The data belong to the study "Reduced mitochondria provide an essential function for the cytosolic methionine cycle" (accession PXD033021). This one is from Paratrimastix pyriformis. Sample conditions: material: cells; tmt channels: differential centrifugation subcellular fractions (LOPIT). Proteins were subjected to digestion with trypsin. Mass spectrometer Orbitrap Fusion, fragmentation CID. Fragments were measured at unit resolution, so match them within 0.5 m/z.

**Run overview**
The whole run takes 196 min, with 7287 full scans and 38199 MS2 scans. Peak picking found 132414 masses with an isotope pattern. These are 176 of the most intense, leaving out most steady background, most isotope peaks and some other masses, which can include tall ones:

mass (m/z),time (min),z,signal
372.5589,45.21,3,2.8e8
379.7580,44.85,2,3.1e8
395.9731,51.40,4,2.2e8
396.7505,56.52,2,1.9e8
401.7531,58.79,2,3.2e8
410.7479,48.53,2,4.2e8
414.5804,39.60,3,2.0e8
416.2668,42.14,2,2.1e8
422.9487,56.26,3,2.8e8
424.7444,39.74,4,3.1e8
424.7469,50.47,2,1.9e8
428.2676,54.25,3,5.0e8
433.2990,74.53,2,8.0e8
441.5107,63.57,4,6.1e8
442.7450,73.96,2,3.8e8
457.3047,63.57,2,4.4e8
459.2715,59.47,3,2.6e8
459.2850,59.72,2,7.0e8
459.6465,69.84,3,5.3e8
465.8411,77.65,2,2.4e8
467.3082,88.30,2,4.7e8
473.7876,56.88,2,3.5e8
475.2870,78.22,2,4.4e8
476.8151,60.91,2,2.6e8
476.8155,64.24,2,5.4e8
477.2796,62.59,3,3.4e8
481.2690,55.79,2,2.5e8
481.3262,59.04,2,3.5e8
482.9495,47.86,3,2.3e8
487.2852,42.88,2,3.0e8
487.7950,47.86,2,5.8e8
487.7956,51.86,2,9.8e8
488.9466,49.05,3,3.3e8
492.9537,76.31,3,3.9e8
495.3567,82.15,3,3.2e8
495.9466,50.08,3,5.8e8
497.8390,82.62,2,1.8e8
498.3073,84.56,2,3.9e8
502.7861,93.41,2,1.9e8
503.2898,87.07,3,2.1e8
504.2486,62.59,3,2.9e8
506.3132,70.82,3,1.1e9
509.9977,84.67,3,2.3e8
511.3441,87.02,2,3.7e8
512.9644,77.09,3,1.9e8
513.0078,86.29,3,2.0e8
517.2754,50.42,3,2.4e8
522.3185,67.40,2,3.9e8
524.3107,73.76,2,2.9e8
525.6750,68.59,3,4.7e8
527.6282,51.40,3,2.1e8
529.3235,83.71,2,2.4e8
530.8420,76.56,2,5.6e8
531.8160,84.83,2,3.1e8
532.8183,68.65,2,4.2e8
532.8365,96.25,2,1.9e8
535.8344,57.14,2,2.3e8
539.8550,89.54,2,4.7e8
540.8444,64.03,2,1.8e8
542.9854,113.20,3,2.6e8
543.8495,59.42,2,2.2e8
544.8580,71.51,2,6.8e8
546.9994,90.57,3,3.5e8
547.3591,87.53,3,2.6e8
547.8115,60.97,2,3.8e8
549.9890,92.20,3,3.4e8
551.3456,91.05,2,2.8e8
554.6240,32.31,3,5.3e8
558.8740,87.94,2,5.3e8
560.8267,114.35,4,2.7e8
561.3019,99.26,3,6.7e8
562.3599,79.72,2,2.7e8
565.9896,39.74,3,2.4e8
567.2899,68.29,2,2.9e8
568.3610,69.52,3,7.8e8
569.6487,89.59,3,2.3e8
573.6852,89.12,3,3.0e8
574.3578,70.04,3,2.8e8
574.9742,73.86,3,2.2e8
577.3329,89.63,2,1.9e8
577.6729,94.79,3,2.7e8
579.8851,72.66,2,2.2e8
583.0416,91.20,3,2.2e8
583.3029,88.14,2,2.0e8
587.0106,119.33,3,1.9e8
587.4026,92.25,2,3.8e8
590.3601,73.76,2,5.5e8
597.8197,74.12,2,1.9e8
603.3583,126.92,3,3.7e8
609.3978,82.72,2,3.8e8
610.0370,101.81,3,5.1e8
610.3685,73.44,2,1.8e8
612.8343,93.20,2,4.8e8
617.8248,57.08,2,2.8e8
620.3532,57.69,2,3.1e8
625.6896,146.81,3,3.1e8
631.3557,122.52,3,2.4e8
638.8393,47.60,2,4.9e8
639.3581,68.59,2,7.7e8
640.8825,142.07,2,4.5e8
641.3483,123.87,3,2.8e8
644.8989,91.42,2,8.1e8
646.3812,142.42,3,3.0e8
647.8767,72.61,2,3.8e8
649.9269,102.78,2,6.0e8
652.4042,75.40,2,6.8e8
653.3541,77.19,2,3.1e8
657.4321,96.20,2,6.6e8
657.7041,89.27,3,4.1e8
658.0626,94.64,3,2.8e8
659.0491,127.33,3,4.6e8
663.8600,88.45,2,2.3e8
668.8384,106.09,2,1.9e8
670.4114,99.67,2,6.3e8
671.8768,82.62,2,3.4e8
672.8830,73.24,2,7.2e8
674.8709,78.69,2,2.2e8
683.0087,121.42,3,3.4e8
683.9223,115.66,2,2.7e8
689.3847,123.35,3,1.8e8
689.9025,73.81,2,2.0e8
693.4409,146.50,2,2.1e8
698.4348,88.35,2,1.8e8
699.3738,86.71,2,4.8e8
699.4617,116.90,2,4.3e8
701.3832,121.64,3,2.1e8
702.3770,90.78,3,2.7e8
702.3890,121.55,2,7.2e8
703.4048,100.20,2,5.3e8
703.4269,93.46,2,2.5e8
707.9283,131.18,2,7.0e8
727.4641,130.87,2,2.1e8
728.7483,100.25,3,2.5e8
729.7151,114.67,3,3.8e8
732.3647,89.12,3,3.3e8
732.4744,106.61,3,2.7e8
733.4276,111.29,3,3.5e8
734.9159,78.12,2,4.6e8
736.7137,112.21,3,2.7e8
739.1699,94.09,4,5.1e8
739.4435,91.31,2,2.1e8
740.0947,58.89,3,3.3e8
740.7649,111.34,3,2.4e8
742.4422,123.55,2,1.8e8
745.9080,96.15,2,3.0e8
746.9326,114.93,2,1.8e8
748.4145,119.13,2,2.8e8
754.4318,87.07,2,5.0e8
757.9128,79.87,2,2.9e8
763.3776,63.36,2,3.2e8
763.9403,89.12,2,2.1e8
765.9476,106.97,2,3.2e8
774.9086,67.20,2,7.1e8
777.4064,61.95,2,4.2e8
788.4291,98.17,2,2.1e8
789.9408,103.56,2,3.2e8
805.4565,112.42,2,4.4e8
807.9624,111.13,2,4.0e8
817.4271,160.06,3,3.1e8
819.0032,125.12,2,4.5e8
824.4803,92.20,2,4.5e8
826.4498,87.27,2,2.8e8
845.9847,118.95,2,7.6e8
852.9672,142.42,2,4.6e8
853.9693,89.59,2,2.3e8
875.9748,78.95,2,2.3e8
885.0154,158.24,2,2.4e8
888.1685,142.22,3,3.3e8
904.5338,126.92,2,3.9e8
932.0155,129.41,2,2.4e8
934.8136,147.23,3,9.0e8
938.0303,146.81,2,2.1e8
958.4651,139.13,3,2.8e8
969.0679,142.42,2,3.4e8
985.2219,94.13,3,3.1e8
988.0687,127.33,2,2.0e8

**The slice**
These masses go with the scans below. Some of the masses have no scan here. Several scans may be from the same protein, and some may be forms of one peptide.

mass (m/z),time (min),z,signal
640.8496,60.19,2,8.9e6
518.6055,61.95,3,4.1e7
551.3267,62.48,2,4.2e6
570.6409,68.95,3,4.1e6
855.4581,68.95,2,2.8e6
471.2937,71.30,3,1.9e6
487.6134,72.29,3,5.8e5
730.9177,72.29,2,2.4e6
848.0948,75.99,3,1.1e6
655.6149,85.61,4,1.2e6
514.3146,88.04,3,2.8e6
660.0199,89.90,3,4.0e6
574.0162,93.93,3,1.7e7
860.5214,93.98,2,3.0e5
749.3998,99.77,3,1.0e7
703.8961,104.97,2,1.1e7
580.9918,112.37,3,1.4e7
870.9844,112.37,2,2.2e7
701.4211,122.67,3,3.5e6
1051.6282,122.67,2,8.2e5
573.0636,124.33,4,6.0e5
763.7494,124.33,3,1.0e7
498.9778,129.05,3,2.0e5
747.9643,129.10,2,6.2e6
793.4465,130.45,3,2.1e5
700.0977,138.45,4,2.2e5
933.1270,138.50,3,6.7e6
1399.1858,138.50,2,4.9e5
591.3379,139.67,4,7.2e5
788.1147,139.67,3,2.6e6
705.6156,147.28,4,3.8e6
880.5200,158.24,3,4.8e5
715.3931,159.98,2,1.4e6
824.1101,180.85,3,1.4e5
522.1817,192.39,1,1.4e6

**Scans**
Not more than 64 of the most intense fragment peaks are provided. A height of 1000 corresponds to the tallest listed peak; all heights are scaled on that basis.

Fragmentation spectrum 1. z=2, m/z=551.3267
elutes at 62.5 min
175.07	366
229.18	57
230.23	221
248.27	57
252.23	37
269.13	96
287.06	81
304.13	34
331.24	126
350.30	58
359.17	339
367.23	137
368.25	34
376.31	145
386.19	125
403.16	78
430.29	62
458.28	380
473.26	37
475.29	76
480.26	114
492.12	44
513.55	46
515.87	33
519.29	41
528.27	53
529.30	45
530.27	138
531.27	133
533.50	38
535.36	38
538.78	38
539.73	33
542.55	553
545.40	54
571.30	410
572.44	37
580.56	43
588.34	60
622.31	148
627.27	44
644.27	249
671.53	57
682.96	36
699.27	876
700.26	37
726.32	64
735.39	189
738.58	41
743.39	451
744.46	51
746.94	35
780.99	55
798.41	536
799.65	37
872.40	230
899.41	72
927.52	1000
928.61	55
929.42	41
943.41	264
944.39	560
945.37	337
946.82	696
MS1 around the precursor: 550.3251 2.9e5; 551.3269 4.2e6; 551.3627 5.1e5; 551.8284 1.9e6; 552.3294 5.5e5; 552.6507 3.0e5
Sequence: (tmt)-EVLQVER (confidence 0.99)
Fragment ions:
m/z 175.07: y1
m/z 287.06: y2-17
m/z 304.13: y2
m/z 331.24: a1
m/z 359.17: b1
m/z 386.19: y3-17
m/z 403.16: y3
m/z 430.29: a2
m/z 458.28: b2
m/z 531.27: y4
m/z 542.55: precursor-18^2+
m/z 571.30: b3
m/z 572.44: b3 isotope
m/z 627.27: y5-17
m/z 644.27: y5
m/z 699.27: b4
m/z 700.26: b4 isotope
m/z 726.32: y6-17
m/z 743.39: y6
m/z 744.46: y6 isotope
m/z 798.41: b5
m/z 927.52: b6
m/z 928.61: b6 isotope

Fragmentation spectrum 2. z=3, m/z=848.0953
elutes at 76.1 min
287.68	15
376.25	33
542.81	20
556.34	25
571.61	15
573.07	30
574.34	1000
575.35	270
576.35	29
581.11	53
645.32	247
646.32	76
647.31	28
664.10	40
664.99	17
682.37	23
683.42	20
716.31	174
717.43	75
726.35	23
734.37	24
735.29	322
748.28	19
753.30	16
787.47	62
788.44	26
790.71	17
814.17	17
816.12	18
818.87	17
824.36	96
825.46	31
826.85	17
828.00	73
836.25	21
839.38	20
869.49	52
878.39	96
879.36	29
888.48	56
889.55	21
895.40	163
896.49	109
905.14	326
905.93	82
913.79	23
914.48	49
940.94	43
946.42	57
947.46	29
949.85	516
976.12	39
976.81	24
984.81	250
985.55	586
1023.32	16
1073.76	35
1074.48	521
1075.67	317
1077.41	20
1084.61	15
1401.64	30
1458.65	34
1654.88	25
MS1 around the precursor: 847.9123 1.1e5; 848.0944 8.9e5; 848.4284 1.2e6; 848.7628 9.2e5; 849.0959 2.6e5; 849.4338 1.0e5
Sequence: (tmt)-TGEDDQAQPDDGPVTAAAPTK(tmt) (confidence 0.99)
Fragment ions:
m/z 376.25: y1
m/z 556.34: y3-18
m/z 574.34: y3
m/z 575.35: y3 isotope
m/z 645.32: y4
m/z 646.32: y4 isotope
m/z 716.31: y5
m/z 717.43: y5 isotope
m/z 735.29: y13^2+
m/z 787.47: y6
m/z 788.44: y6 isotope
m/z 828.00: b14^2+
m/z 869.49: b15-18^2+
m/z 878.39: b15^2+
m/z 888.48: y7
m/z 905.14: b16-18^2+
m/z 913.79: b16^2+
m/z 946.42: b7
m/z 947.46: b7 isotope
m/z 949.85: b17^2+
m/z 976.12: b18-18^2+
m/z 984.81: b18^2+
m/z 1074.48: b8
m/z 1075.67: b8 isotope
m/z 1084.61: y9
m/z 1401.64: b11
m/z 1458.65: b12

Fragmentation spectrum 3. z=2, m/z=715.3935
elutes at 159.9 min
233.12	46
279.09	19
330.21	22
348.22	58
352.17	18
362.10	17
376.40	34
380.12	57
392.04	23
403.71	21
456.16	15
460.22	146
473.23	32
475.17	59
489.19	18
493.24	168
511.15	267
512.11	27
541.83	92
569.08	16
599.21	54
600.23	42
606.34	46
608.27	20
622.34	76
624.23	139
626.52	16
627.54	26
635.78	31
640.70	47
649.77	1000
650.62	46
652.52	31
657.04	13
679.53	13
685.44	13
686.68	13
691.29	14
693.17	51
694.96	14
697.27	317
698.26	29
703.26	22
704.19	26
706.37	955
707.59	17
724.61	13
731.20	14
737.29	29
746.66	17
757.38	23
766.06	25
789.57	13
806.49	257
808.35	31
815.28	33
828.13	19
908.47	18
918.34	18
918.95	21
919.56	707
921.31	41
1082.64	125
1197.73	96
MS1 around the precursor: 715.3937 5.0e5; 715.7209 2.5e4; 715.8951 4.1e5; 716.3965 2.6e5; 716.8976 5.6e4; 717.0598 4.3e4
Sequence: (tmt)-STGFALIYDTL (confidence 0.99)
Fragment ions:
m/z 233.12: y2
m/z 330.21: y3-18
m/z 348.22: y3
m/z 475.17: b3
m/z 493.24: y4-18
m/z 511.15: y4
m/z 512.11: y4 isotope
m/z 606.34: y5-18
m/z 622.34: b4
m/z 624.23: y5
m/z 706.37: precursor-18^2+
m/z 737.29: y6
m/z 806.49: b6
m/z 808.35: y7
m/z 919.56: b7
m/z 1082.64: b8
m/z 1197.73: b9

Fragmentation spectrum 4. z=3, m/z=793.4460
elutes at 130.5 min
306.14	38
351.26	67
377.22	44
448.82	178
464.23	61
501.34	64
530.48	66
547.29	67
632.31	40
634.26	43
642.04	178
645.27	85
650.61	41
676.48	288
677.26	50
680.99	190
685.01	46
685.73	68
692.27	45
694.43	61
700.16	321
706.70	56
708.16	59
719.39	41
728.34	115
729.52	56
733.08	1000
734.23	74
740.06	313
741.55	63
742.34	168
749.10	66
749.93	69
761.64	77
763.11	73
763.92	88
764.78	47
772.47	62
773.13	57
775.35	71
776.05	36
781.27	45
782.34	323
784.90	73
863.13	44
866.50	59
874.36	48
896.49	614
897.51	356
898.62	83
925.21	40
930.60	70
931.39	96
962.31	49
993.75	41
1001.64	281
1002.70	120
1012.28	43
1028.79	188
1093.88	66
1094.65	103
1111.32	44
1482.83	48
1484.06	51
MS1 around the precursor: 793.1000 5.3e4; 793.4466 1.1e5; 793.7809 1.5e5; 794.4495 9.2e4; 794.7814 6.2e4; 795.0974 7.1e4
Sequence: (tmt)-M(ox)AEMPPVPALSLPAPTPGK(tmt) (confidence 0.75); (tmt)-MAEM(ox)PPVPALSLPAPTPGK(tmt) (confidence 0.15)
Fragment ions (top candidate):
m/z 377.22: b1
m/z 448.82: y7^2+
m/z 530.48: y3
m/z 642.04: b10^2+
m/z 676.48: b11-18^2+
m/z 708.16: b4
m/z 728.34: y5
m/z 729.52: y5 isotope
m/z 733.08: b12-18^2+
m/z 742.34: b12^2+
m/z 782.34: y6-17
m/z 896.49: y7
m/z 897.51: y7 isotope
m/z 1001.64: y18^2+ or b7
m/z 1482.83: b12

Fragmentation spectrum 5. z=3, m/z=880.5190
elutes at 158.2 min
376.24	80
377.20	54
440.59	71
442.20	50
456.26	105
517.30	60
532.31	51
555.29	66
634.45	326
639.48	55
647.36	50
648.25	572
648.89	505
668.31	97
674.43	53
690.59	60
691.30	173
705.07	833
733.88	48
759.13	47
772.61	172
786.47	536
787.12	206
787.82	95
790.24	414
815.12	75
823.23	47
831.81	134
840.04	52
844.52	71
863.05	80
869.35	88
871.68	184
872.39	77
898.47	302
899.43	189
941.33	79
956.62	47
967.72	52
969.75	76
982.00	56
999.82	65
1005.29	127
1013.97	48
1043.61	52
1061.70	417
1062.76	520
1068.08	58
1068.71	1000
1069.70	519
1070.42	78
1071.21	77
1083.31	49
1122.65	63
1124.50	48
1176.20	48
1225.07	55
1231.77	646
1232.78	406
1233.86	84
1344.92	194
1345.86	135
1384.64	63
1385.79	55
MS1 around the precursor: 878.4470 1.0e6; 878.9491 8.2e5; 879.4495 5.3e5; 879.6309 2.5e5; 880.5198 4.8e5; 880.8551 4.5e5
Sequence: (tmt)-LLVLTEYPHLYPVLLETGALR (confidence 0.99)
Fragment ions:
m/z 456.26: b2
m/z 517.30: y5
m/z 555.29: b3
m/z 648.25: b9^2+
m/z 668.31: b4
m/z 705.07: b10^2+
m/z 786.47: b11^2+
m/z 790.24: y14^2+
m/z 871.68: y15^2+
m/z 898.47: b6
m/z 899.43: b6 isotope
m/z 941.33: b14^2+
m/z 1061.70: b7
m/z 1068.71: y10
m/z 1069.70: y10 isotope
m/z 1231.77: y11
m/z 1232.78: y11 isotope
m/z 1344.92: y12
m/z 1345.86: y12 isotope

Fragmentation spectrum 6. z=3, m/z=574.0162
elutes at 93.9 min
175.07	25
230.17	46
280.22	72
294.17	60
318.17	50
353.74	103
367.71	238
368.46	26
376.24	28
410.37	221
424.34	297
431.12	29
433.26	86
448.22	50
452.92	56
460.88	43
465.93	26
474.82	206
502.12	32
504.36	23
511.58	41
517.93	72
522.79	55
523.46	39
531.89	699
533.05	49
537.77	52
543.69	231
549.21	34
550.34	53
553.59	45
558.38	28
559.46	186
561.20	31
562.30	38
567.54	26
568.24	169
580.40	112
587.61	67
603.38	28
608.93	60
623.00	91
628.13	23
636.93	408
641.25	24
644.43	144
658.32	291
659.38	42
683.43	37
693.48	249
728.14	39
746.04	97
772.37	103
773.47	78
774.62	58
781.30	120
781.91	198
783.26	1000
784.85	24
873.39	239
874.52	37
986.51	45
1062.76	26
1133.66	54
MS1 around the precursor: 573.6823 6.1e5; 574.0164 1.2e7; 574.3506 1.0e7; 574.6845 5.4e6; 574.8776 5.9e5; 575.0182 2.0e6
Sequence: (tmt)-K(tmt)FITNPLLC(cam)R (confidence 0.99)
Fragment ions:
m/z 175.07: y1
m/z 318.17: y2-17
m/z 367.71: b2^2+
m/z 424.34: b3^2+
m/z 431.12: y3-17
m/z 448.22: y3
m/z 474.82: b4^2+
m/z 531.89: b5^2+
m/z 559.46: a1
m/z 561.20: y4
m/z 567.54: y9^2+
m/z 568.24: precursor-18^3+
m/z 580.40: b6^2+
m/z 636.93: b7^2+
m/z 658.32: y5
m/z 659.38: y5 isotope
m/z 693.48: b8^2+
m/z 772.37: y6
m/z 873.39: y7
m/z 874.52: y7 isotope
m/z 986.51: y8
m/z 1062.76: b5
m/z 1133.66: y9

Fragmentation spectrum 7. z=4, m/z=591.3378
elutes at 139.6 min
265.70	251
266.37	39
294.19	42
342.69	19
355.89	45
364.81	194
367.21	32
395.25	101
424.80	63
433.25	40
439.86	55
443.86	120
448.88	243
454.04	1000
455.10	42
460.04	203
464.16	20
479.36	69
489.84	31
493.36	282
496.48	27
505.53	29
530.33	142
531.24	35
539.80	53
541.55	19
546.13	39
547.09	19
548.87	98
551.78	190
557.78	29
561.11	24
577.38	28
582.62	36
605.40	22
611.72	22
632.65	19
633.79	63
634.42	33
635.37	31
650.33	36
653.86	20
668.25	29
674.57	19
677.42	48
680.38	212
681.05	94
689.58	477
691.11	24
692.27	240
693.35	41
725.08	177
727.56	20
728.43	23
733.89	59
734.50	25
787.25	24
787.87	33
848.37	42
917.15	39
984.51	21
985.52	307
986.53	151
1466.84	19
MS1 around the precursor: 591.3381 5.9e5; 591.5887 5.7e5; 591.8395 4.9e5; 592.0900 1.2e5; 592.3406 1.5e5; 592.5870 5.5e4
Sequence: (tmt)-MAEMPPVPALSLPAPTPGK(tmt) (confidence 0.99)
Fragment ions:
m/z 265.70: y3^2+
m/z 364.81: y5^2+
m/z 395.25: b5^2+
m/z 433.25: y2
m/z 443.86: b6^2+
m/z 448.88: y7^2+
m/z 493.36: b7^2+
m/z 505.53: y8^2+
m/z 530.33: y3
m/z 531.24: y3 isotope
m/z 548.87: y9^2+
m/z 561.11: b3
m/z 577.38: b9^2+
m/z 605.40: y10^2+
m/z 633.79: b10^2+
m/z 677.42: b11^2+
m/z 680.38: y12-18^2+
m/z 689.58: y12^2+
m/z 692.27: b4
m/z 693.35: b4 isotope
m/z 725.08: b12-18^2+
m/z 728.43: y5
m/z 733.89: b12^2+
m/z 917.15: b16^2+
m/z 985.52: b7
m/z 986.53: b7 isotope
m/z 1466.84: b12

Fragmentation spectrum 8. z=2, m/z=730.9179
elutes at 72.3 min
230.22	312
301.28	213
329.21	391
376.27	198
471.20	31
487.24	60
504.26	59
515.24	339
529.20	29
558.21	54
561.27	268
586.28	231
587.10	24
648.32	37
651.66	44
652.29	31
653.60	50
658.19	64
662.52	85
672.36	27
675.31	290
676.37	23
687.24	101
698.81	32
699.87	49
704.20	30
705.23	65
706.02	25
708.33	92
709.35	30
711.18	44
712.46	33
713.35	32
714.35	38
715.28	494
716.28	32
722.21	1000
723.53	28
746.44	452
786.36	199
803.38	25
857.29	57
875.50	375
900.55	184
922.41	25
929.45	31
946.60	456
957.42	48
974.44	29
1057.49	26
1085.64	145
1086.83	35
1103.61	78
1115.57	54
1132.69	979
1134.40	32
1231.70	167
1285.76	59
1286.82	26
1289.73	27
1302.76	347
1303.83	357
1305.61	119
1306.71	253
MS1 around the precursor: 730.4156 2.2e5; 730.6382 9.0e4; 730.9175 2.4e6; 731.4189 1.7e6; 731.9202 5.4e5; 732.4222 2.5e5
Sequence: (tmt)-VWAEANGQK(tmt) (confidence 0.99)
Fragment ions:
m/z 301.28: a1
m/z 329.21: b1
m/z 376.27: y1
m/z 504.26: y2
m/z 515.24: b2
m/z 561.27: y3
m/z 586.28: b3
m/z 587.10: b3 isotope
m/z 675.31: y4
m/z 676.37: y4 isotope
m/z 715.28: b4
m/z 716.28: b4 isotope
m/z 722.21: precursor-18^2+
m/z 746.44: y5
m/z 786.36: b5
m/z 875.50: y6
m/z 900.55: b6
m/z 946.60: y7
m/z 957.42: b7
m/z 1085.64: b8
m/z 1086.83: b8 isotope
m/z 1115.57: y8-17
m/z 1132.69: y8

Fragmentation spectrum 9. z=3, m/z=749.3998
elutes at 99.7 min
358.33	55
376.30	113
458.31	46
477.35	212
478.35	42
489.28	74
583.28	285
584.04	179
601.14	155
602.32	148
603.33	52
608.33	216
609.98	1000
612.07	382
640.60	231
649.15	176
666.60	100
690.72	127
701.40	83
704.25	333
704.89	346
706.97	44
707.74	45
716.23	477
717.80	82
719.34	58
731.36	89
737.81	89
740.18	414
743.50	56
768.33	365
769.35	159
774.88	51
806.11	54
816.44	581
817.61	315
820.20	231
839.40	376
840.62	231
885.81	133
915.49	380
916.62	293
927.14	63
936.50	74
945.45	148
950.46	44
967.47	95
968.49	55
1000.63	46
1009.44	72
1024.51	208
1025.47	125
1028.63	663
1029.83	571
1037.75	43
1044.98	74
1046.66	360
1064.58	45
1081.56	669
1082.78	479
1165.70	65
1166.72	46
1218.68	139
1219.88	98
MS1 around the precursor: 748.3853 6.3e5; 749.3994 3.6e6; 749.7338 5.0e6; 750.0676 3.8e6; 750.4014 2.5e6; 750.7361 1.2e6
Sequence: (tmt)-QMIVDVIHGGQAC(cam)MTK(tmt) (confidence 0.99)
Fragment ions:
m/z 376.30: y1
m/z 477.35: y2
m/z 478.35: y2 isotope
m/z 489.28: b2
m/z 583.28: b8^2+
m/z 608.33: y3
m/z 609.98: y9^2+
m/z 612.07: b9^2+
m/z 640.60: b10^2+
m/z 666.60: y10^2+
m/z 701.40: b4
m/z 704.25: b11^2+
m/z 706.97: y11-18^2+
m/z 716.23: y11^2+
m/z 731.36: b12-17^2+ or b12-18^2+
m/z 740.18: b12^2+
m/z 743.50: precursor-18^3+
m/z 768.33: y4
m/z 769.35: y4 isotope
m/z 816.44: b5
m/z 817.61: b5 isotope
m/z 820.20: b13^2+
m/z 839.40: y5
m/z 885.81: b14^2+
m/z 915.49: b6
m/z 927.14: b15-18^2+
m/z 945.45: y15^2+
m/z 950.46: y6-17
m/z 967.47: y6
m/z 968.49: y6 isotope
m/z 1000.63: a7
m/z 1024.51: y7
m/z 1025.47: y7 isotope
m/z 1028.63: b7
m/z 1064.58: y8-17
m/z 1081.56: y8
m/z 1165.70: b8
m/z 1166.72: b8 isotope
m/z 1218.68: y9
m/z 1219.88: y9 isotope

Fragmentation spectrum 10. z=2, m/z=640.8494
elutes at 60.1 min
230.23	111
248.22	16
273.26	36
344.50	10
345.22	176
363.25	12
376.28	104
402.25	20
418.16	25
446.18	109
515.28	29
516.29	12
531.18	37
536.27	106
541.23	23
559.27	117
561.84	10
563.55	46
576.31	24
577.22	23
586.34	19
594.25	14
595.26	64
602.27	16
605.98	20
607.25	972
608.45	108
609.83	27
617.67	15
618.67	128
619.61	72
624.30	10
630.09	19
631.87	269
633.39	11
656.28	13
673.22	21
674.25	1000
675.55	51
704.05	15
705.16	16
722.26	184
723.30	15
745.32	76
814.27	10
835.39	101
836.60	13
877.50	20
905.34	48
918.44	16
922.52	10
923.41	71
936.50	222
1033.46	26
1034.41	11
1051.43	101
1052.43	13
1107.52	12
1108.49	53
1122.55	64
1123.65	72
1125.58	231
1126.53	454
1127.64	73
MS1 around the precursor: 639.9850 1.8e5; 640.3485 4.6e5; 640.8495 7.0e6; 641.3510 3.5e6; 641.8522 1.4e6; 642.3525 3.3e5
Sequence: (tmt)-DTLDAC(cam)K(tmt) (confidence 0.99)
Fragment ions:
m/z 345.22: b1
m/z 376.28: y1
m/z 446.18: b2
m/z 531.18: a3
m/z 536.27: y2
m/z 541.23: b3-18
m/z 559.27: b3
m/z 607.25: y3
m/z 608.45: y3 isotope
m/z 631.87: precursor-18^2+
m/z 674.25: b4
m/z 722.26: y4
m/z 723.30: y4 isotope
m/z 745.32: b5
m/z 835.39: y5
m/z 905.34: b6
m/z 936.50: y6

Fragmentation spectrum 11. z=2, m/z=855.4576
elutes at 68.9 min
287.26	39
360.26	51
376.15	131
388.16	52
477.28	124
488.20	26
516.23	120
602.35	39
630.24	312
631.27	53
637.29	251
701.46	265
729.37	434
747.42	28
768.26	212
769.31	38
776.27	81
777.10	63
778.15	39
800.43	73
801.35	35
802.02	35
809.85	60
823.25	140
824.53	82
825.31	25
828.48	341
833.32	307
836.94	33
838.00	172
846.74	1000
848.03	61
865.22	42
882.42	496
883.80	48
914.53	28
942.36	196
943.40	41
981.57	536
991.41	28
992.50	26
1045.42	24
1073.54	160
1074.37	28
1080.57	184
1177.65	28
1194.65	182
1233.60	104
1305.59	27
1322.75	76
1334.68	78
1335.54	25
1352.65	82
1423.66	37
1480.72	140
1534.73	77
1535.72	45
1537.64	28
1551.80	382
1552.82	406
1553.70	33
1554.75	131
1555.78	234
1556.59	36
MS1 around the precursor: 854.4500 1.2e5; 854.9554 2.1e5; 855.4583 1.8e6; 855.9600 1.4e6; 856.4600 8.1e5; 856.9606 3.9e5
Sequence: (tmt)-GTQNVVNMC(cam)TK(tmt) (confidence 0.99)
Fragment ions:
m/z 287.26: b1
m/z 360.26: a2
m/z 376.15: y1
m/z 388.16: b2
m/z 477.28: y2
m/z 488.20: a3
m/z 516.23: b3
m/z 602.35: a4
m/z 630.24: b4
m/z 631.27: b4 isotope
m/z 637.29: y3
m/z 701.46: a5
m/z 729.37: b5
m/z 768.26: y4
m/z 769.31: y4 isotope
m/z 800.43: a6
m/z 828.48: b6
m/z 846.74: precursor-18^2+
m/z 882.42: y5
m/z 914.53: a7
m/z 942.36: b7
m/z 943.40: b7 isotope
m/z 981.57: y6
m/z 1073.54: b8
m/z 1074.37: b8 isotope
m/z 1080.57: y7
m/z 1177.65: y8-17
m/z 1194.65: y8
m/z 1233.60: b9
m/z 1305.59: y9-17
m/z 1322.75: y9
m/z 1334.68: b10
m/z 1335.54: b10 isotope
m/z 1423.66: y10

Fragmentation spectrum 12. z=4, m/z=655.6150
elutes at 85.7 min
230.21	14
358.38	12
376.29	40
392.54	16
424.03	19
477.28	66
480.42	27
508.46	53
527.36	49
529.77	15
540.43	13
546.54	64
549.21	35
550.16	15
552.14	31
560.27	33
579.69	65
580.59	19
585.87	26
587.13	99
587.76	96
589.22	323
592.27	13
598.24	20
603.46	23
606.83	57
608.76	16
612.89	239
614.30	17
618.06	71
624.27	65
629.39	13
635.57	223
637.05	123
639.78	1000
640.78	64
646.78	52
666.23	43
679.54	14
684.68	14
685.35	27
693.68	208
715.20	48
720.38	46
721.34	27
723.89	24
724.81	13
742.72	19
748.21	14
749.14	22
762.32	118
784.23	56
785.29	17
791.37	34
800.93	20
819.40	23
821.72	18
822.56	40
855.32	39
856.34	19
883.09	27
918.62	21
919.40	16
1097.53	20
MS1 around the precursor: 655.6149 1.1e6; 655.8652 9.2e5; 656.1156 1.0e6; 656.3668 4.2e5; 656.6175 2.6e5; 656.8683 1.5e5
Sequence: (tmt)-K(tmt)QMIVDVIHGGQAC(cam)M(ox)TK(tmt) (confidence 0.99)
Fragment ions:
m/z 376.29: y1
m/z 477.28: y2
m/z 480.42: b4^2+
m/z 549.21: y8^2+
m/z 587.76: b6^2+
m/z 589.22: b12^3+
m/z 612.89: b13^3+
m/z 624.27: y3
m/z 635.57: y15^3+
m/z 637.05: b7^2+
m/z 693.68: b8^2+
m/z 723.89: y11^2+
m/z 762.32: b9^2+
m/z 784.23: y4
m/z 785.29: y4 isotope
m/z 855.32: y5
m/z 856.34: y5 isotope
m/z 883.09: b12^2+
m/z 918.62: b13^2+
m/z 1097.53: y8

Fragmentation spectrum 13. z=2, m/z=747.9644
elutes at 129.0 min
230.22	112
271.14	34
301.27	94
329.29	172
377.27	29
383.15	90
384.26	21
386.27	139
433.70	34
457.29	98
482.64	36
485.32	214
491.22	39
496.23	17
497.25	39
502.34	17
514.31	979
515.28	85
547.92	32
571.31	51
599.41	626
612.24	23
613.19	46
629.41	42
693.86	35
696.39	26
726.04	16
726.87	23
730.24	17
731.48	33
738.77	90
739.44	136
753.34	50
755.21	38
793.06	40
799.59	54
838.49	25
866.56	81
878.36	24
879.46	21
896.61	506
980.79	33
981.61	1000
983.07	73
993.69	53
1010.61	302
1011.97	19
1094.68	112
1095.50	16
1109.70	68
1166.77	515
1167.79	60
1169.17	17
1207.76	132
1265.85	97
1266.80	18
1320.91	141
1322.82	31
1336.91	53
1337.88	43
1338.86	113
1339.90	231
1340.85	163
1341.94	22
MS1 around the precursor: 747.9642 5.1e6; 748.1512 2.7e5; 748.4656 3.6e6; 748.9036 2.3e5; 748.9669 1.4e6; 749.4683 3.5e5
Sequence: (tmt)-VGVNPGIDLLLR (confidence 0.99)
Fragment ions:
m/z 271.14: y2-17
m/z 301.27: a1
m/z 329.29: b1
m/z 386.27: b2
m/z 457.29: a3
m/z 485.32: b3
m/z 514.31: y4
m/z 515.28: y4 isotope
m/z 571.31: a4
m/z 599.41: b4
m/z 629.41: y5
m/z 696.39: b5
m/z 738.77: precursor-18^2+
m/z 753.34: b6
m/z 799.59: y7
m/z 838.49: a7
m/z 866.56: b7
m/z 896.61: y8
m/z 981.61: b8
m/z 993.69: y9-17
m/z 1010.61: y9
m/z 1094.68: b9
m/z 1095.50: b9 isotope
m/z 1109.70: y10
m/z 1166.77: y11
m/z 1167.79: y11 isotope
m/z 1207.76: b10
m/z 1320.91: b11

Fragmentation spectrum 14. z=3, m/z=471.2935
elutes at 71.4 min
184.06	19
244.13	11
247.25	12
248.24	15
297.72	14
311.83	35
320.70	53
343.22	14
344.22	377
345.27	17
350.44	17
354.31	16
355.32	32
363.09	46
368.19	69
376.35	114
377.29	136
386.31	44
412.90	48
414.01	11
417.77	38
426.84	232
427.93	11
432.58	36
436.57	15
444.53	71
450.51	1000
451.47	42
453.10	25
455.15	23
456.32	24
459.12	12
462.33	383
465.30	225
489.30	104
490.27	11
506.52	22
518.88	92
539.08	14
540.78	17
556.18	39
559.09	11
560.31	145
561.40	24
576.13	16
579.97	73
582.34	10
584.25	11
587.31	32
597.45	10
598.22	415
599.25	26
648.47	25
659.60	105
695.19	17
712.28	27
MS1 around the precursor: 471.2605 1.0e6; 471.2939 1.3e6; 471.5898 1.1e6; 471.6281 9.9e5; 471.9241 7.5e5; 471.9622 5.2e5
Sequence: (tmt)-DGHTLVALK(tmt) (confidence 0.99)
Fragment ions:
m/z 320.70: b4^2+
m/z 376.35: y1
m/z 377.29: b5^2+
m/z 426.84: b6^2+
m/z 462.33: b7^2+
m/z 465.30: precursor-18^3+
m/z 489.30: y2
m/z 490.27: y2 isotope
m/z 518.88: b8^2+
m/z 560.31: y3
m/z 561.40: y3 isotope
m/z 659.60: y4

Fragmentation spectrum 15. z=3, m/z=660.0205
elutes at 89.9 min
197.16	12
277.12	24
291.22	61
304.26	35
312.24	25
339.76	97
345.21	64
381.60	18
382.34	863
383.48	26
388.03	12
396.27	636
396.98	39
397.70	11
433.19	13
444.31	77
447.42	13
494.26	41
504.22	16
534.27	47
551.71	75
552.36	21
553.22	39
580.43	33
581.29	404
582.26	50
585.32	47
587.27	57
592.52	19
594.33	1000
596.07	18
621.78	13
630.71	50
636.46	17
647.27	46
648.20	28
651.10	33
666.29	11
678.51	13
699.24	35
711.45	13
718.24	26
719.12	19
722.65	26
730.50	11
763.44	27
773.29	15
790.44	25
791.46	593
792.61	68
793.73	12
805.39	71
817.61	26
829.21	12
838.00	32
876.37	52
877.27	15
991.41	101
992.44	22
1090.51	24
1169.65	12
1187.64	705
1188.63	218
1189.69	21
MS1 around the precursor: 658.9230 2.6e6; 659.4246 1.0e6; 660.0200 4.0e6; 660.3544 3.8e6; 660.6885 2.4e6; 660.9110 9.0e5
Sequence: (tmt)-DVHPIPVDASALTEER (confidence 0.99)
Fragment ions:
m/z 291.22: b3^2+
m/z 304.26: y2
m/z 339.76: b4^2+
m/z 345.21: b1
m/z 396.27: b5^2+
m/z 444.31: b2
m/z 494.26: b7^2+
m/z 534.27: y4
m/z 551.71: b8^2+
m/z 581.29: b3
m/z 582.26: b3 isotope
m/z 585.32: y11-18^2+
m/z 587.27: b9^2+
m/z 594.33: y11^2+
m/z 647.27: y5
m/z 651.10: y12^2+
m/z 718.24: y6
m/z 763.44: a5
m/z 791.46: b5
m/z 792.61: b5 isotope
m/z 805.39: y7
m/z 817.61: y15^2+
m/z 838.00: b14^2+
m/z 876.37: y8
m/z 877.27: y8 isotope
m/z 991.41: y9
m/z 992.44: y9 isotope
m/z 1090.51: y10
m/z 1187.64: y11
m/z 1188.63: y11 isotope

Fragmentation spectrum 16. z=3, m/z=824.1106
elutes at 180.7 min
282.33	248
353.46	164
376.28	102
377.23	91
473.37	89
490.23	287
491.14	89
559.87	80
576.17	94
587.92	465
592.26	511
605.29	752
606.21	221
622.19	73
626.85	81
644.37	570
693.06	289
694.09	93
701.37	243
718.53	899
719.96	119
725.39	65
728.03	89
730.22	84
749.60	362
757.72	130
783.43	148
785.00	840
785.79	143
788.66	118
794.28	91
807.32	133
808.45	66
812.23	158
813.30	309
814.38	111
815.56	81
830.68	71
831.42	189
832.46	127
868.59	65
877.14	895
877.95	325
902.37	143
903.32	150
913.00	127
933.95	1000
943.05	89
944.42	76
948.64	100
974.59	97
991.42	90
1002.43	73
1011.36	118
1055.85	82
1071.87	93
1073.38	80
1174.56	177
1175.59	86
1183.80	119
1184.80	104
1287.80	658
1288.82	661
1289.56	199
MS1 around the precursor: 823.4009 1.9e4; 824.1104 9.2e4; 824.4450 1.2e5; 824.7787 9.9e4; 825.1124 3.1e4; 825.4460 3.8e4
Sequence: (tmt)-C(cam)MEVFDYLPIAALIDNK(tmt) (confidence 0.99)
Fragment ions:
m/z 376.28: y1
m/z 473.37: y2-17
m/z 490.23: y2
m/z 491.14: y2 isotope
m/z 587.92: b7^2+
m/z 592.26: y9^2+
m/z 605.29: y3
m/z 606.21: y3 isotope
m/z 622.19: a3
m/z 644.37: b8^2+
m/z 693.06: b9^2+
m/z 701.37: y4-17
m/z 718.53: y4
m/z 749.60: b10^2+
m/z 785.00: b11^2+
m/z 831.42: y5
m/z 832.46: y5 isotope
m/z 877.14: b13^2+
m/z 933.95: b14^2+
m/z 991.42: b15^2+
m/z 1011.36: b6
m/z 1174.56: b7
m/z 1175.59: b7 isotope
m/z 1183.80: y9
m/z 1184.80: y9 isotope
m/z 1287.80: b8
m/z 1288.82: b8 isotope

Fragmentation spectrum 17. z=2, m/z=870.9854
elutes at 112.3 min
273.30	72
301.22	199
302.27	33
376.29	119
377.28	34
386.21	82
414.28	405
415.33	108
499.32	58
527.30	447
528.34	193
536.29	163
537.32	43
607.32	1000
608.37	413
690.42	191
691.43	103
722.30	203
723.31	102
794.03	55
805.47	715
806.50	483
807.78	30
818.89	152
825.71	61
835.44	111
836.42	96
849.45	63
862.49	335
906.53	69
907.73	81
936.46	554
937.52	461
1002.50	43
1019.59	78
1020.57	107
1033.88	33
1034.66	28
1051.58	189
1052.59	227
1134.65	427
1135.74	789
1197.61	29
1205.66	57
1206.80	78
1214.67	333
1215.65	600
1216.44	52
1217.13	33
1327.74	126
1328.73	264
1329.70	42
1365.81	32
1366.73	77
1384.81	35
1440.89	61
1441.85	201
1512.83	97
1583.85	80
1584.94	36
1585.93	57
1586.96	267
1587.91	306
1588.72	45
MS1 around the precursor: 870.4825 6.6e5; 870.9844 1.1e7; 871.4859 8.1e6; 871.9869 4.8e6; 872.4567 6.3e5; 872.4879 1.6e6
Compared with scan 10, the neutral mass is about 460.27 Da heavier. Shared peaks include scan 10's y1, y2, y3, y4, y5 and y6. Moved by the same mass: that scan's b1 to 805.47 (b5 here), b2 to 906.53 (b6 here), b3 to 1019.59 (b7 here), b4 to 1134.65 (b8 here), b5 to 1205.66 (b9 here).
Sequence: (tmt)-ALIYDTLDAC(cam)K(tmt) (confidence 0.99)
Fragment ions:
m/z 273.30: a1
m/z 301.22: b1
m/z 376.29: y1
m/z 377.28: y1 isotope
m/z 386.21: a2
m/z 414.28: b2
m/z 415.33: b2 isotope
m/z 499.32: a3
m/z 527.30: b3
m/z 528.34: b3 isotope
m/z 536.29: y2
m/z 537.32: y2 isotope
m/z 607.32: y3
m/z 608.37: y3 isotope
m/z 690.42: b4
m/z 691.43: b4 isotope
m/z 722.30: y4
m/z 723.31: y4 isotope
m/z 805.47: b5
m/z 806.50: b5 isotope
m/z 835.44: y5
m/z 906.53: b6
m/z 936.46: y6
m/z 1019.59: b7
m/z 1051.58: y7
m/z 1134.65: b8
m/z 1197.61: y8-17
m/z 1205.66: b9
m/z 1214.67: y8
m/z 1327.74: y9
m/z 1365.81: b10
m/z 1440.89: y10

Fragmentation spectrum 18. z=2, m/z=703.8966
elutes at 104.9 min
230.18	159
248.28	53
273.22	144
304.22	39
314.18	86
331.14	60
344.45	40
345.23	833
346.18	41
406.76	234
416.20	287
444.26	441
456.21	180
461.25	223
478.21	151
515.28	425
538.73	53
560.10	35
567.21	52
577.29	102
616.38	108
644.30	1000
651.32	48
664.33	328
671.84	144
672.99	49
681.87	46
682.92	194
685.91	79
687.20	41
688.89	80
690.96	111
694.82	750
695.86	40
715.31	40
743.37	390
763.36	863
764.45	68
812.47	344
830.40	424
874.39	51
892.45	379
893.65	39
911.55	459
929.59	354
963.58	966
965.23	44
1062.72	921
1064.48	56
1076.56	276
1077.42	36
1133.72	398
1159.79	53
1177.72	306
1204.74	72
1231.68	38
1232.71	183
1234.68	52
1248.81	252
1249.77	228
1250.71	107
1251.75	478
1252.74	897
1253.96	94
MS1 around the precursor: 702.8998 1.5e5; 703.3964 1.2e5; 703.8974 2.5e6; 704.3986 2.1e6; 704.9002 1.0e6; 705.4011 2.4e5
Sequence: (tmt)-DVAQ(deam)VSVFGVR (confidence 0.99)
Fragment ions:
m/z 314.18: y3-17
m/z 331.14: y3
m/z 345.23: b1
m/z 416.20: a2
m/z 444.26: b2
m/z 461.25: y4-17
m/z 478.21: y4
m/z 515.28: b3
m/z 577.29: y5
m/z 616.38: a4
m/z 644.30: b4
m/z 664.33: y6
m/z 694.82: precursor-18^2+
m/z 715.31: a5
m/z 743.37: b5
m/z 763.36: y7
m/z 764.45: y7 isotope
m/z 830.40: b6
m/z 874.39: y8-18
m/z 892.45: y8
m/z 893.65: y8 isotope
m/z 929.59: b7
m/z 963.58: y9
m/z 1062.72: y10
m/z 1076.56: b8
m/z 1077.42: b8 isotope
m/z 1133.72: b9
m/z 1204.74: a10
m/z 1232.71: b10

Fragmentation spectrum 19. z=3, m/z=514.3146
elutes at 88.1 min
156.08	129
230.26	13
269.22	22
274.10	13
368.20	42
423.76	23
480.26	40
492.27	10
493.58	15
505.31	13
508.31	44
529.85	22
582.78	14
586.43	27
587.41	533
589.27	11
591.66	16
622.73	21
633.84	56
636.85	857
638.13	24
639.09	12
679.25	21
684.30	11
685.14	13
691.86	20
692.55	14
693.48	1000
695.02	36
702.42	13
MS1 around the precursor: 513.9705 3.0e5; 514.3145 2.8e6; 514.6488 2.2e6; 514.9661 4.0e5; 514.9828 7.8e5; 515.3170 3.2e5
Relative to scan 12, the neutral mass is about 1078.51 Da lighter. The peaks in common include scan 12's b4^2+, b7^2+ and b8^2+.
Sequence: (tmt)-K(tmt)QMIVDVIH (confidence 0.99)
Fragment ions:
m/z 156.08: y1
m/z 269.22: y2
m/z 368.20: y3
m/z 423.76: b3^2+
m/z 480.26: b4^2+
m/z 508.31: precursor-18^3+
m/z 529.85: b5^2+
m/z 587.41: b1 or b6^2+
m/z 636.85: b7^2+
m/z 693.48: b8^2+

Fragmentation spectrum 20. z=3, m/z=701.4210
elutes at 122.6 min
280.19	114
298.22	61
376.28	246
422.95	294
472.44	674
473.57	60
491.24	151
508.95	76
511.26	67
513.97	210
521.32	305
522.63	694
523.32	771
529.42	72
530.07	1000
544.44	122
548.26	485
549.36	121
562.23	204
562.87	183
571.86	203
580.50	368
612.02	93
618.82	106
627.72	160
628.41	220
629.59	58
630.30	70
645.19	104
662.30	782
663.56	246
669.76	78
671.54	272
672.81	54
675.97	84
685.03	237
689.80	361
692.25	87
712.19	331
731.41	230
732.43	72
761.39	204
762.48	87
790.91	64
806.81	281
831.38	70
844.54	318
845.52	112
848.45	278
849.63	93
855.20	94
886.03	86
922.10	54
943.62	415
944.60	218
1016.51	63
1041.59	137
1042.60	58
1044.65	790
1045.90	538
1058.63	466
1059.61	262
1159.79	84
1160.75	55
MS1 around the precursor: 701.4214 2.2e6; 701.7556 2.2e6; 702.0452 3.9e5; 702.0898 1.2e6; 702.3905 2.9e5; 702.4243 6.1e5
Sequence: (tmt)-VSTTLIVTPISVNGDK(tmt) (confidence 0.99)
Fragment ions:
m/z 376.28: y1
m/z 422.95: b6^2+
m/z 472.44: b7^2+
m/z 491.24: y2
m/z 513.97: b8-18^2+
m/z 523.32: b8^2+
m/z 530.07: y8^2+
m/z 548.26: y3
m/z 549.36: y3 isotope
m/z 580.50: y9^2+
m/z 662.30: y4
m/z 671.54: b11^2+
m/z 712.19: b12-18^2+
m/z 731.41: b5
m/z 732.43: b5 isotope
m/z 761.39: y5
m/z 762.48: y5 isotope
m/z 806.81: b14^2+
m/z 831.38: y6-17
m/z 844.54: b6
m/z 845.52: b6 isotope
m/z 848.45: y6
m/z 849.63: y6 isotope
m/z 855.20: b15-18^2+
m/z 943.62: b7
m/z 944.60: b7 isotope
m/z 1041.59: y8-17
m/z 1042.60: y8-17 isotope
m/z 1044.65: b8
m/z 1058.63: y8
m/z 1059.61: y8 isotope
m/z 1159.79: y9
m/z 1160.75: y9 isotope

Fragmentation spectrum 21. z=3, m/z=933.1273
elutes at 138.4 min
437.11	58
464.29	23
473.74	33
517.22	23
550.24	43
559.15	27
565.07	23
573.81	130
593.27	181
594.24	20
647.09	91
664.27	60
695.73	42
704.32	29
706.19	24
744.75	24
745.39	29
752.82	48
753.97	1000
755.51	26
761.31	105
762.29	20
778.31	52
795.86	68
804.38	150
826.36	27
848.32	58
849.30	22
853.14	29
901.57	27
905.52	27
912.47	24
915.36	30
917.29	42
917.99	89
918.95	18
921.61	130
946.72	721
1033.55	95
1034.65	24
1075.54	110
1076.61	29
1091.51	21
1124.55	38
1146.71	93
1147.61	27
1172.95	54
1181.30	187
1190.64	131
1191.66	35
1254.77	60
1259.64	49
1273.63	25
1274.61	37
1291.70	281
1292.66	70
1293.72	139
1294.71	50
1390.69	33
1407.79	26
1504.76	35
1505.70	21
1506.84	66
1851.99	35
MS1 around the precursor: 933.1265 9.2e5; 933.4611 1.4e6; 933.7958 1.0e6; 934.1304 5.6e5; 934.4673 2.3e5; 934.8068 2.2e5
Sequence: (tmt)-FSEPASGQLFNVTDEPANNLFDR (confidence 0.99)
Fragment ions:
m/z 437.11: y3
m/z 464.29: b2
m/z 473.74: y8^2+
m/z 550.24: y4
m/z 573.81: b9^2+
m/z 593.27: b3
m/z 594.24: b3 isotope
m/z 664.27: y5
m/z 704.32: b11^2+
m/z 752.82: y13^2+
m/z 753.97: b12^2+
m/z 761.31: b5 or y6-17
m/z 778.31: y6
m/z 804.38: b13^2+
m/z 826.36: y14^2+
m/z 848.32: b6
m/z 853.14: b14-18^2+
m/z 905.52: b7
m/z 946.72: y8 or y16^2+
m/z 1033.55: b8
m/z 1034.65: b8 isotope
m/z 1075.54: y9
m/z 1076.61: y9 isotope
m/z 1124.55: b19^2+
m/z 1146.71: b9
m/z 1147.61: b9 isotope
m/z 1181.30: b20^2+
m/z 1190.64: y10
m/z 1191.66: y10 isotope
m/z 1254.77: b21^2+
m/z 1273.63: y11-18
m/z 1274.61: y11-17
m/z 1291.70: y11
m/z 1292.66: y11 isotope
m/z 1293.72: b10
m/z 1294.71: b10 isotope
m/z 1390.69: y12
m/z 1407.79: b11
m/z 1504.76: y13
m/z 1505.70: y13 isotope
m/z 1506.84: b12
m/z 1851.99: b15

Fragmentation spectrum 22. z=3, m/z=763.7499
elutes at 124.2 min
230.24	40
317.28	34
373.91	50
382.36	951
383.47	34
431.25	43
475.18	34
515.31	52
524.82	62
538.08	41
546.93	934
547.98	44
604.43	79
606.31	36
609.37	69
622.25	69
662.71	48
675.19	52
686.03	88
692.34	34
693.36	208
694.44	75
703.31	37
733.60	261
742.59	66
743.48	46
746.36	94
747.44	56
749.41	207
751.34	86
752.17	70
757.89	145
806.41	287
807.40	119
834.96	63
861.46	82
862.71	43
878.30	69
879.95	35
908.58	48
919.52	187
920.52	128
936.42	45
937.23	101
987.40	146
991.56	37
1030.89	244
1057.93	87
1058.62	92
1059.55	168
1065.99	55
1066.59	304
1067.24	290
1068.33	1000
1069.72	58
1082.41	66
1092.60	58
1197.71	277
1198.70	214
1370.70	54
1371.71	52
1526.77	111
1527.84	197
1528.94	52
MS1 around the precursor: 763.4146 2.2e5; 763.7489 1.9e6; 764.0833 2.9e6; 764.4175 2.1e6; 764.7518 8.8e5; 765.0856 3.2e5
Compared with scan 3, this peptide measures about 859.46 Da heavier. Shared peaks include that scan's b3, b4, b6, b7 and b9. Shifted by that mass: that scan's y2 to 1092.60 (y7 here), y4 to 1370.70 (y9 here).
Sequence: (tmt)-STGFALIYDTLDAC(cam)K(tmt)R (confidence 0.99)
Fragment ions:
m/z 317.28: b1
m/z 382.36: y4^2+
m/z 475.18: b3
m/z 515.31: y2-17
m/z 546.93: y7^2+
m/z 622.25: b4
m/z 686.03: y9^2+
m/z 692.34: y3
m/z 693.36: b5
m/z 694.44: b5 isotope
m/z 733.60: y10-18^2+
m/z 742.59: y10^2+
m/z 746.36: y4-17
m/z 747.44: y4-17 isotope
m/z 757.89: precursor-18^3+
m/z 806.41: b6
m/z 807.40: b6 isotope
m/z 861.46: y5-17
m/z 878.30: y5
m/z 919.52: b7
m/z 920.52: b7 isotope
m/z 936.42: y14^2+
m/z 987.40: y15^2+
m/z 991.56: y6
m/z 1057.93: b15^2+
m/z 1092.60: y7
m/z 1197.71: b9
m/z 1198.70: b9 isotope
m/z 1370.70: y9
m/z 1371.71: y9 isotope
m/z 1526.77: b12

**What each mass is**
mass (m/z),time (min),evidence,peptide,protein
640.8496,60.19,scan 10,(tmt)-DTLDAC(cam)K(tmt),40S ribosomal protein S24 (A0ABQ8UAR0)
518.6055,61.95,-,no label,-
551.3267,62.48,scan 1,(tmt)-EVLQVER,Adenylate kinase 7 (A0ABQ8UMS1)
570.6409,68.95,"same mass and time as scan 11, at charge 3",(tmt)-GTQNVVNMC(cam)TK(tmt),3-beta hydroxysteroid dehydrogenase (A0ABQ8UQW1)
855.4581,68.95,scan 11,(tmt)-GTQNVVNMC(cam)TK(tmt),3-beta hydroxysteroid dehydrogenase (A0ABQ8UQW1)
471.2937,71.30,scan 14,(tmt)-DGHTLVALK(tmt),non-specific serine/threonine protein kinase (A0ABQ8U487)
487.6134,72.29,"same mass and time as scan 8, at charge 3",(tmt)-VWAEANGQK(tmt),3-beta hydroxysteroid dehydrogenase (A0ABQ8UQW1)
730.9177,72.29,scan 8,(tmt)-VWAEANGQK(tmt),3-beta hydroxysteroid dehydrogenase (A0ABQ8UQW1)
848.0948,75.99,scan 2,(tmt)-TGEDDQAQPDDGPVTAAAPTK(tmt),Adenylate kinase 7 (A0ABQ8UMS1)
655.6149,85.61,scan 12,(tmt)-K(tmt)QMIVDVIHGGQAC(cam)M(ox)TK(tmt),40S ribosomal protein S24 (A0ABQ8UAR0)
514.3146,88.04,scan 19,(tmt)-K(tmt)QMIVDVIH,40S ribosomal protein S24 (A0ABQ8UAR0)
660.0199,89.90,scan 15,(tmt)-DVHPIPVDASALTEER,Adenylate kinase 7 (A0ABQ8UMS1)
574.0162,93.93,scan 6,(tmt)-K(tmt)FITNPLLC(cam)R,40S ribosomal protein S24 (A0ABQ8UAR0)
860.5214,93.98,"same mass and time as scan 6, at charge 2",(tmt)-K(tmt)FITNPLLC(cam)R,40S ribosomal protein S24 (A0ABQ8UAR0)
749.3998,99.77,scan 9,(tmt)-QMIVDVIHGGQAC(cam)MTK(tmt),40S ribosomal protein S24 (A0ABQ8UAR0)
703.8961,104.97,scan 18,(tmt)-DVAQ(deam)VSVFGVR,40S ribosomal protein S24 (A0ABQ8UAR0)
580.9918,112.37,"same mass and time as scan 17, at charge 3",(tmt)-ALIYDTLDAC(cam)K(tmt),40S ribosomal protein S24 (A0ABQ8UAR0)
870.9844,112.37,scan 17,(tmt)-ALIYDTLDAC(cam)K(tmt),40S ribosomal protein S24 (A0ABQ8UAR0)
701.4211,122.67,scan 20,(tmt)-VSTTLIVTPISVNGDK(tmt),3-beta hydroxysteroid dehydrogenase (A0ABQ8UQW1)
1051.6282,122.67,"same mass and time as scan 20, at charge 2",(tmt)-VSTTLIVTPISVNGDK(tmt),3-beta hydroxysteroid dehydrogenase (A0ABQ8UQW1)
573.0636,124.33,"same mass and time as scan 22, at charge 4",(tmt)-STGFALIYDTLDAC(cam)K(tmt)R,40S ribosomal protein S24 (A0ABQ8UAR0)
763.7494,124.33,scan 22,(tmt)-STGFALIYDTLDAC(cam)K(tmt)R,40S ribosomal protein S24 (A0ABQ8UAR0)
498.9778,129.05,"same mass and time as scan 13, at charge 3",(tmt)-VGVNPGIDLLLR,ARM repeat superfamily protein (A0ABQ8UY07)
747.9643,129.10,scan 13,(tmt)-VGVNPGIDLLLR,ARM repeat superfamily protein (A0ABQ8UY07)
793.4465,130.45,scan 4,(tmt)-M(ox)AEMPPVPALSLPAPTPGK(tmt) (site uncertain),3-beta hydroxysteroid dehydrogenase (A0ABQ8UQW1)
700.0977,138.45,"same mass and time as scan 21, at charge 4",(tmt)-FSEPASGQLFNVTDEPANNLFDR,3-beta hydroxysteroid dehydrogenase (A0ABQ8UQW1)
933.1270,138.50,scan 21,(tmt)-FSEPASGQLFNVTDEPANNLFDR,3-beta hydroxysteroid dehydrogenase (A0ABQ8UQW1)
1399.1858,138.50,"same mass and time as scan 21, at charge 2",(tmt)-FSEPASGQLFNVTDEPANNLFDR,3-beta hydroxysteroid dehydrogenase (A0ABQ8UQW1)
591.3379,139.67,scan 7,(tmt)-MAEMPPVPALSLPAPTPGK(tmt),3-beta hydroxysteroid dehydrogenase (A0ABQ8UQW1)
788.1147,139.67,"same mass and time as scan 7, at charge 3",(tmt)-MAEMPPVPALSLPAPTPGK(tmt),3-beta hydroxysteroid dehydrogenase (A0ABQ8UQW1)
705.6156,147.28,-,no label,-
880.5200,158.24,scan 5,(tmt)-LLVLTEYPHLYPVLLETGALR,ARM repeat superfamily protein (A0ABQ8UY07)
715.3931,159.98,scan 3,(tmt)-STGFALIYDTL,40S ribosomal protein S24 (A0ABQ8UAR0)
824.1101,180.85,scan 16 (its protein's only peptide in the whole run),(tmt)-C(cam)MEVFDYLPIAALIDNK(tmt),Serine/threonine-protein phosphatase (A0ABQ8UMD8) (rests on one peptide)
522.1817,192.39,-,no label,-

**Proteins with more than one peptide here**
- Scans 1, 2 and 15: 3 peptides of Adenylate kinase 7 (PAPYR_3531, A0ABQ8UMS1). These scans cover residues 144-150, 430-450 and 517-532 of its 667 residues.
- Scans 3, 6, 9, 10, 12, 17, 18, 19 and 22: 9 peptides of 40S ribosomal protein S24 (PAPYR_10156, A0ABQ8UAR0). These scans cover residues 34-60, 75-85 and 93-108 of its 162 residues.
- Scans 4, 7, 8, 11, 20 and 21: 5 peptides of 3-beta hydroxysteroid dehydrogenase (PAPYR_2135, A0ABQ8UQW1). These scans cover residues 98-108, 234-265, 295-313 and 363-378 of its 483 residues.
- Scans 5 and 13: 2 peptides of ARM repeat superfamily protein (PAPYR_868, A0ABQ8UY07). These scans cover residues 152-172 and 308-319 of its 589 residues.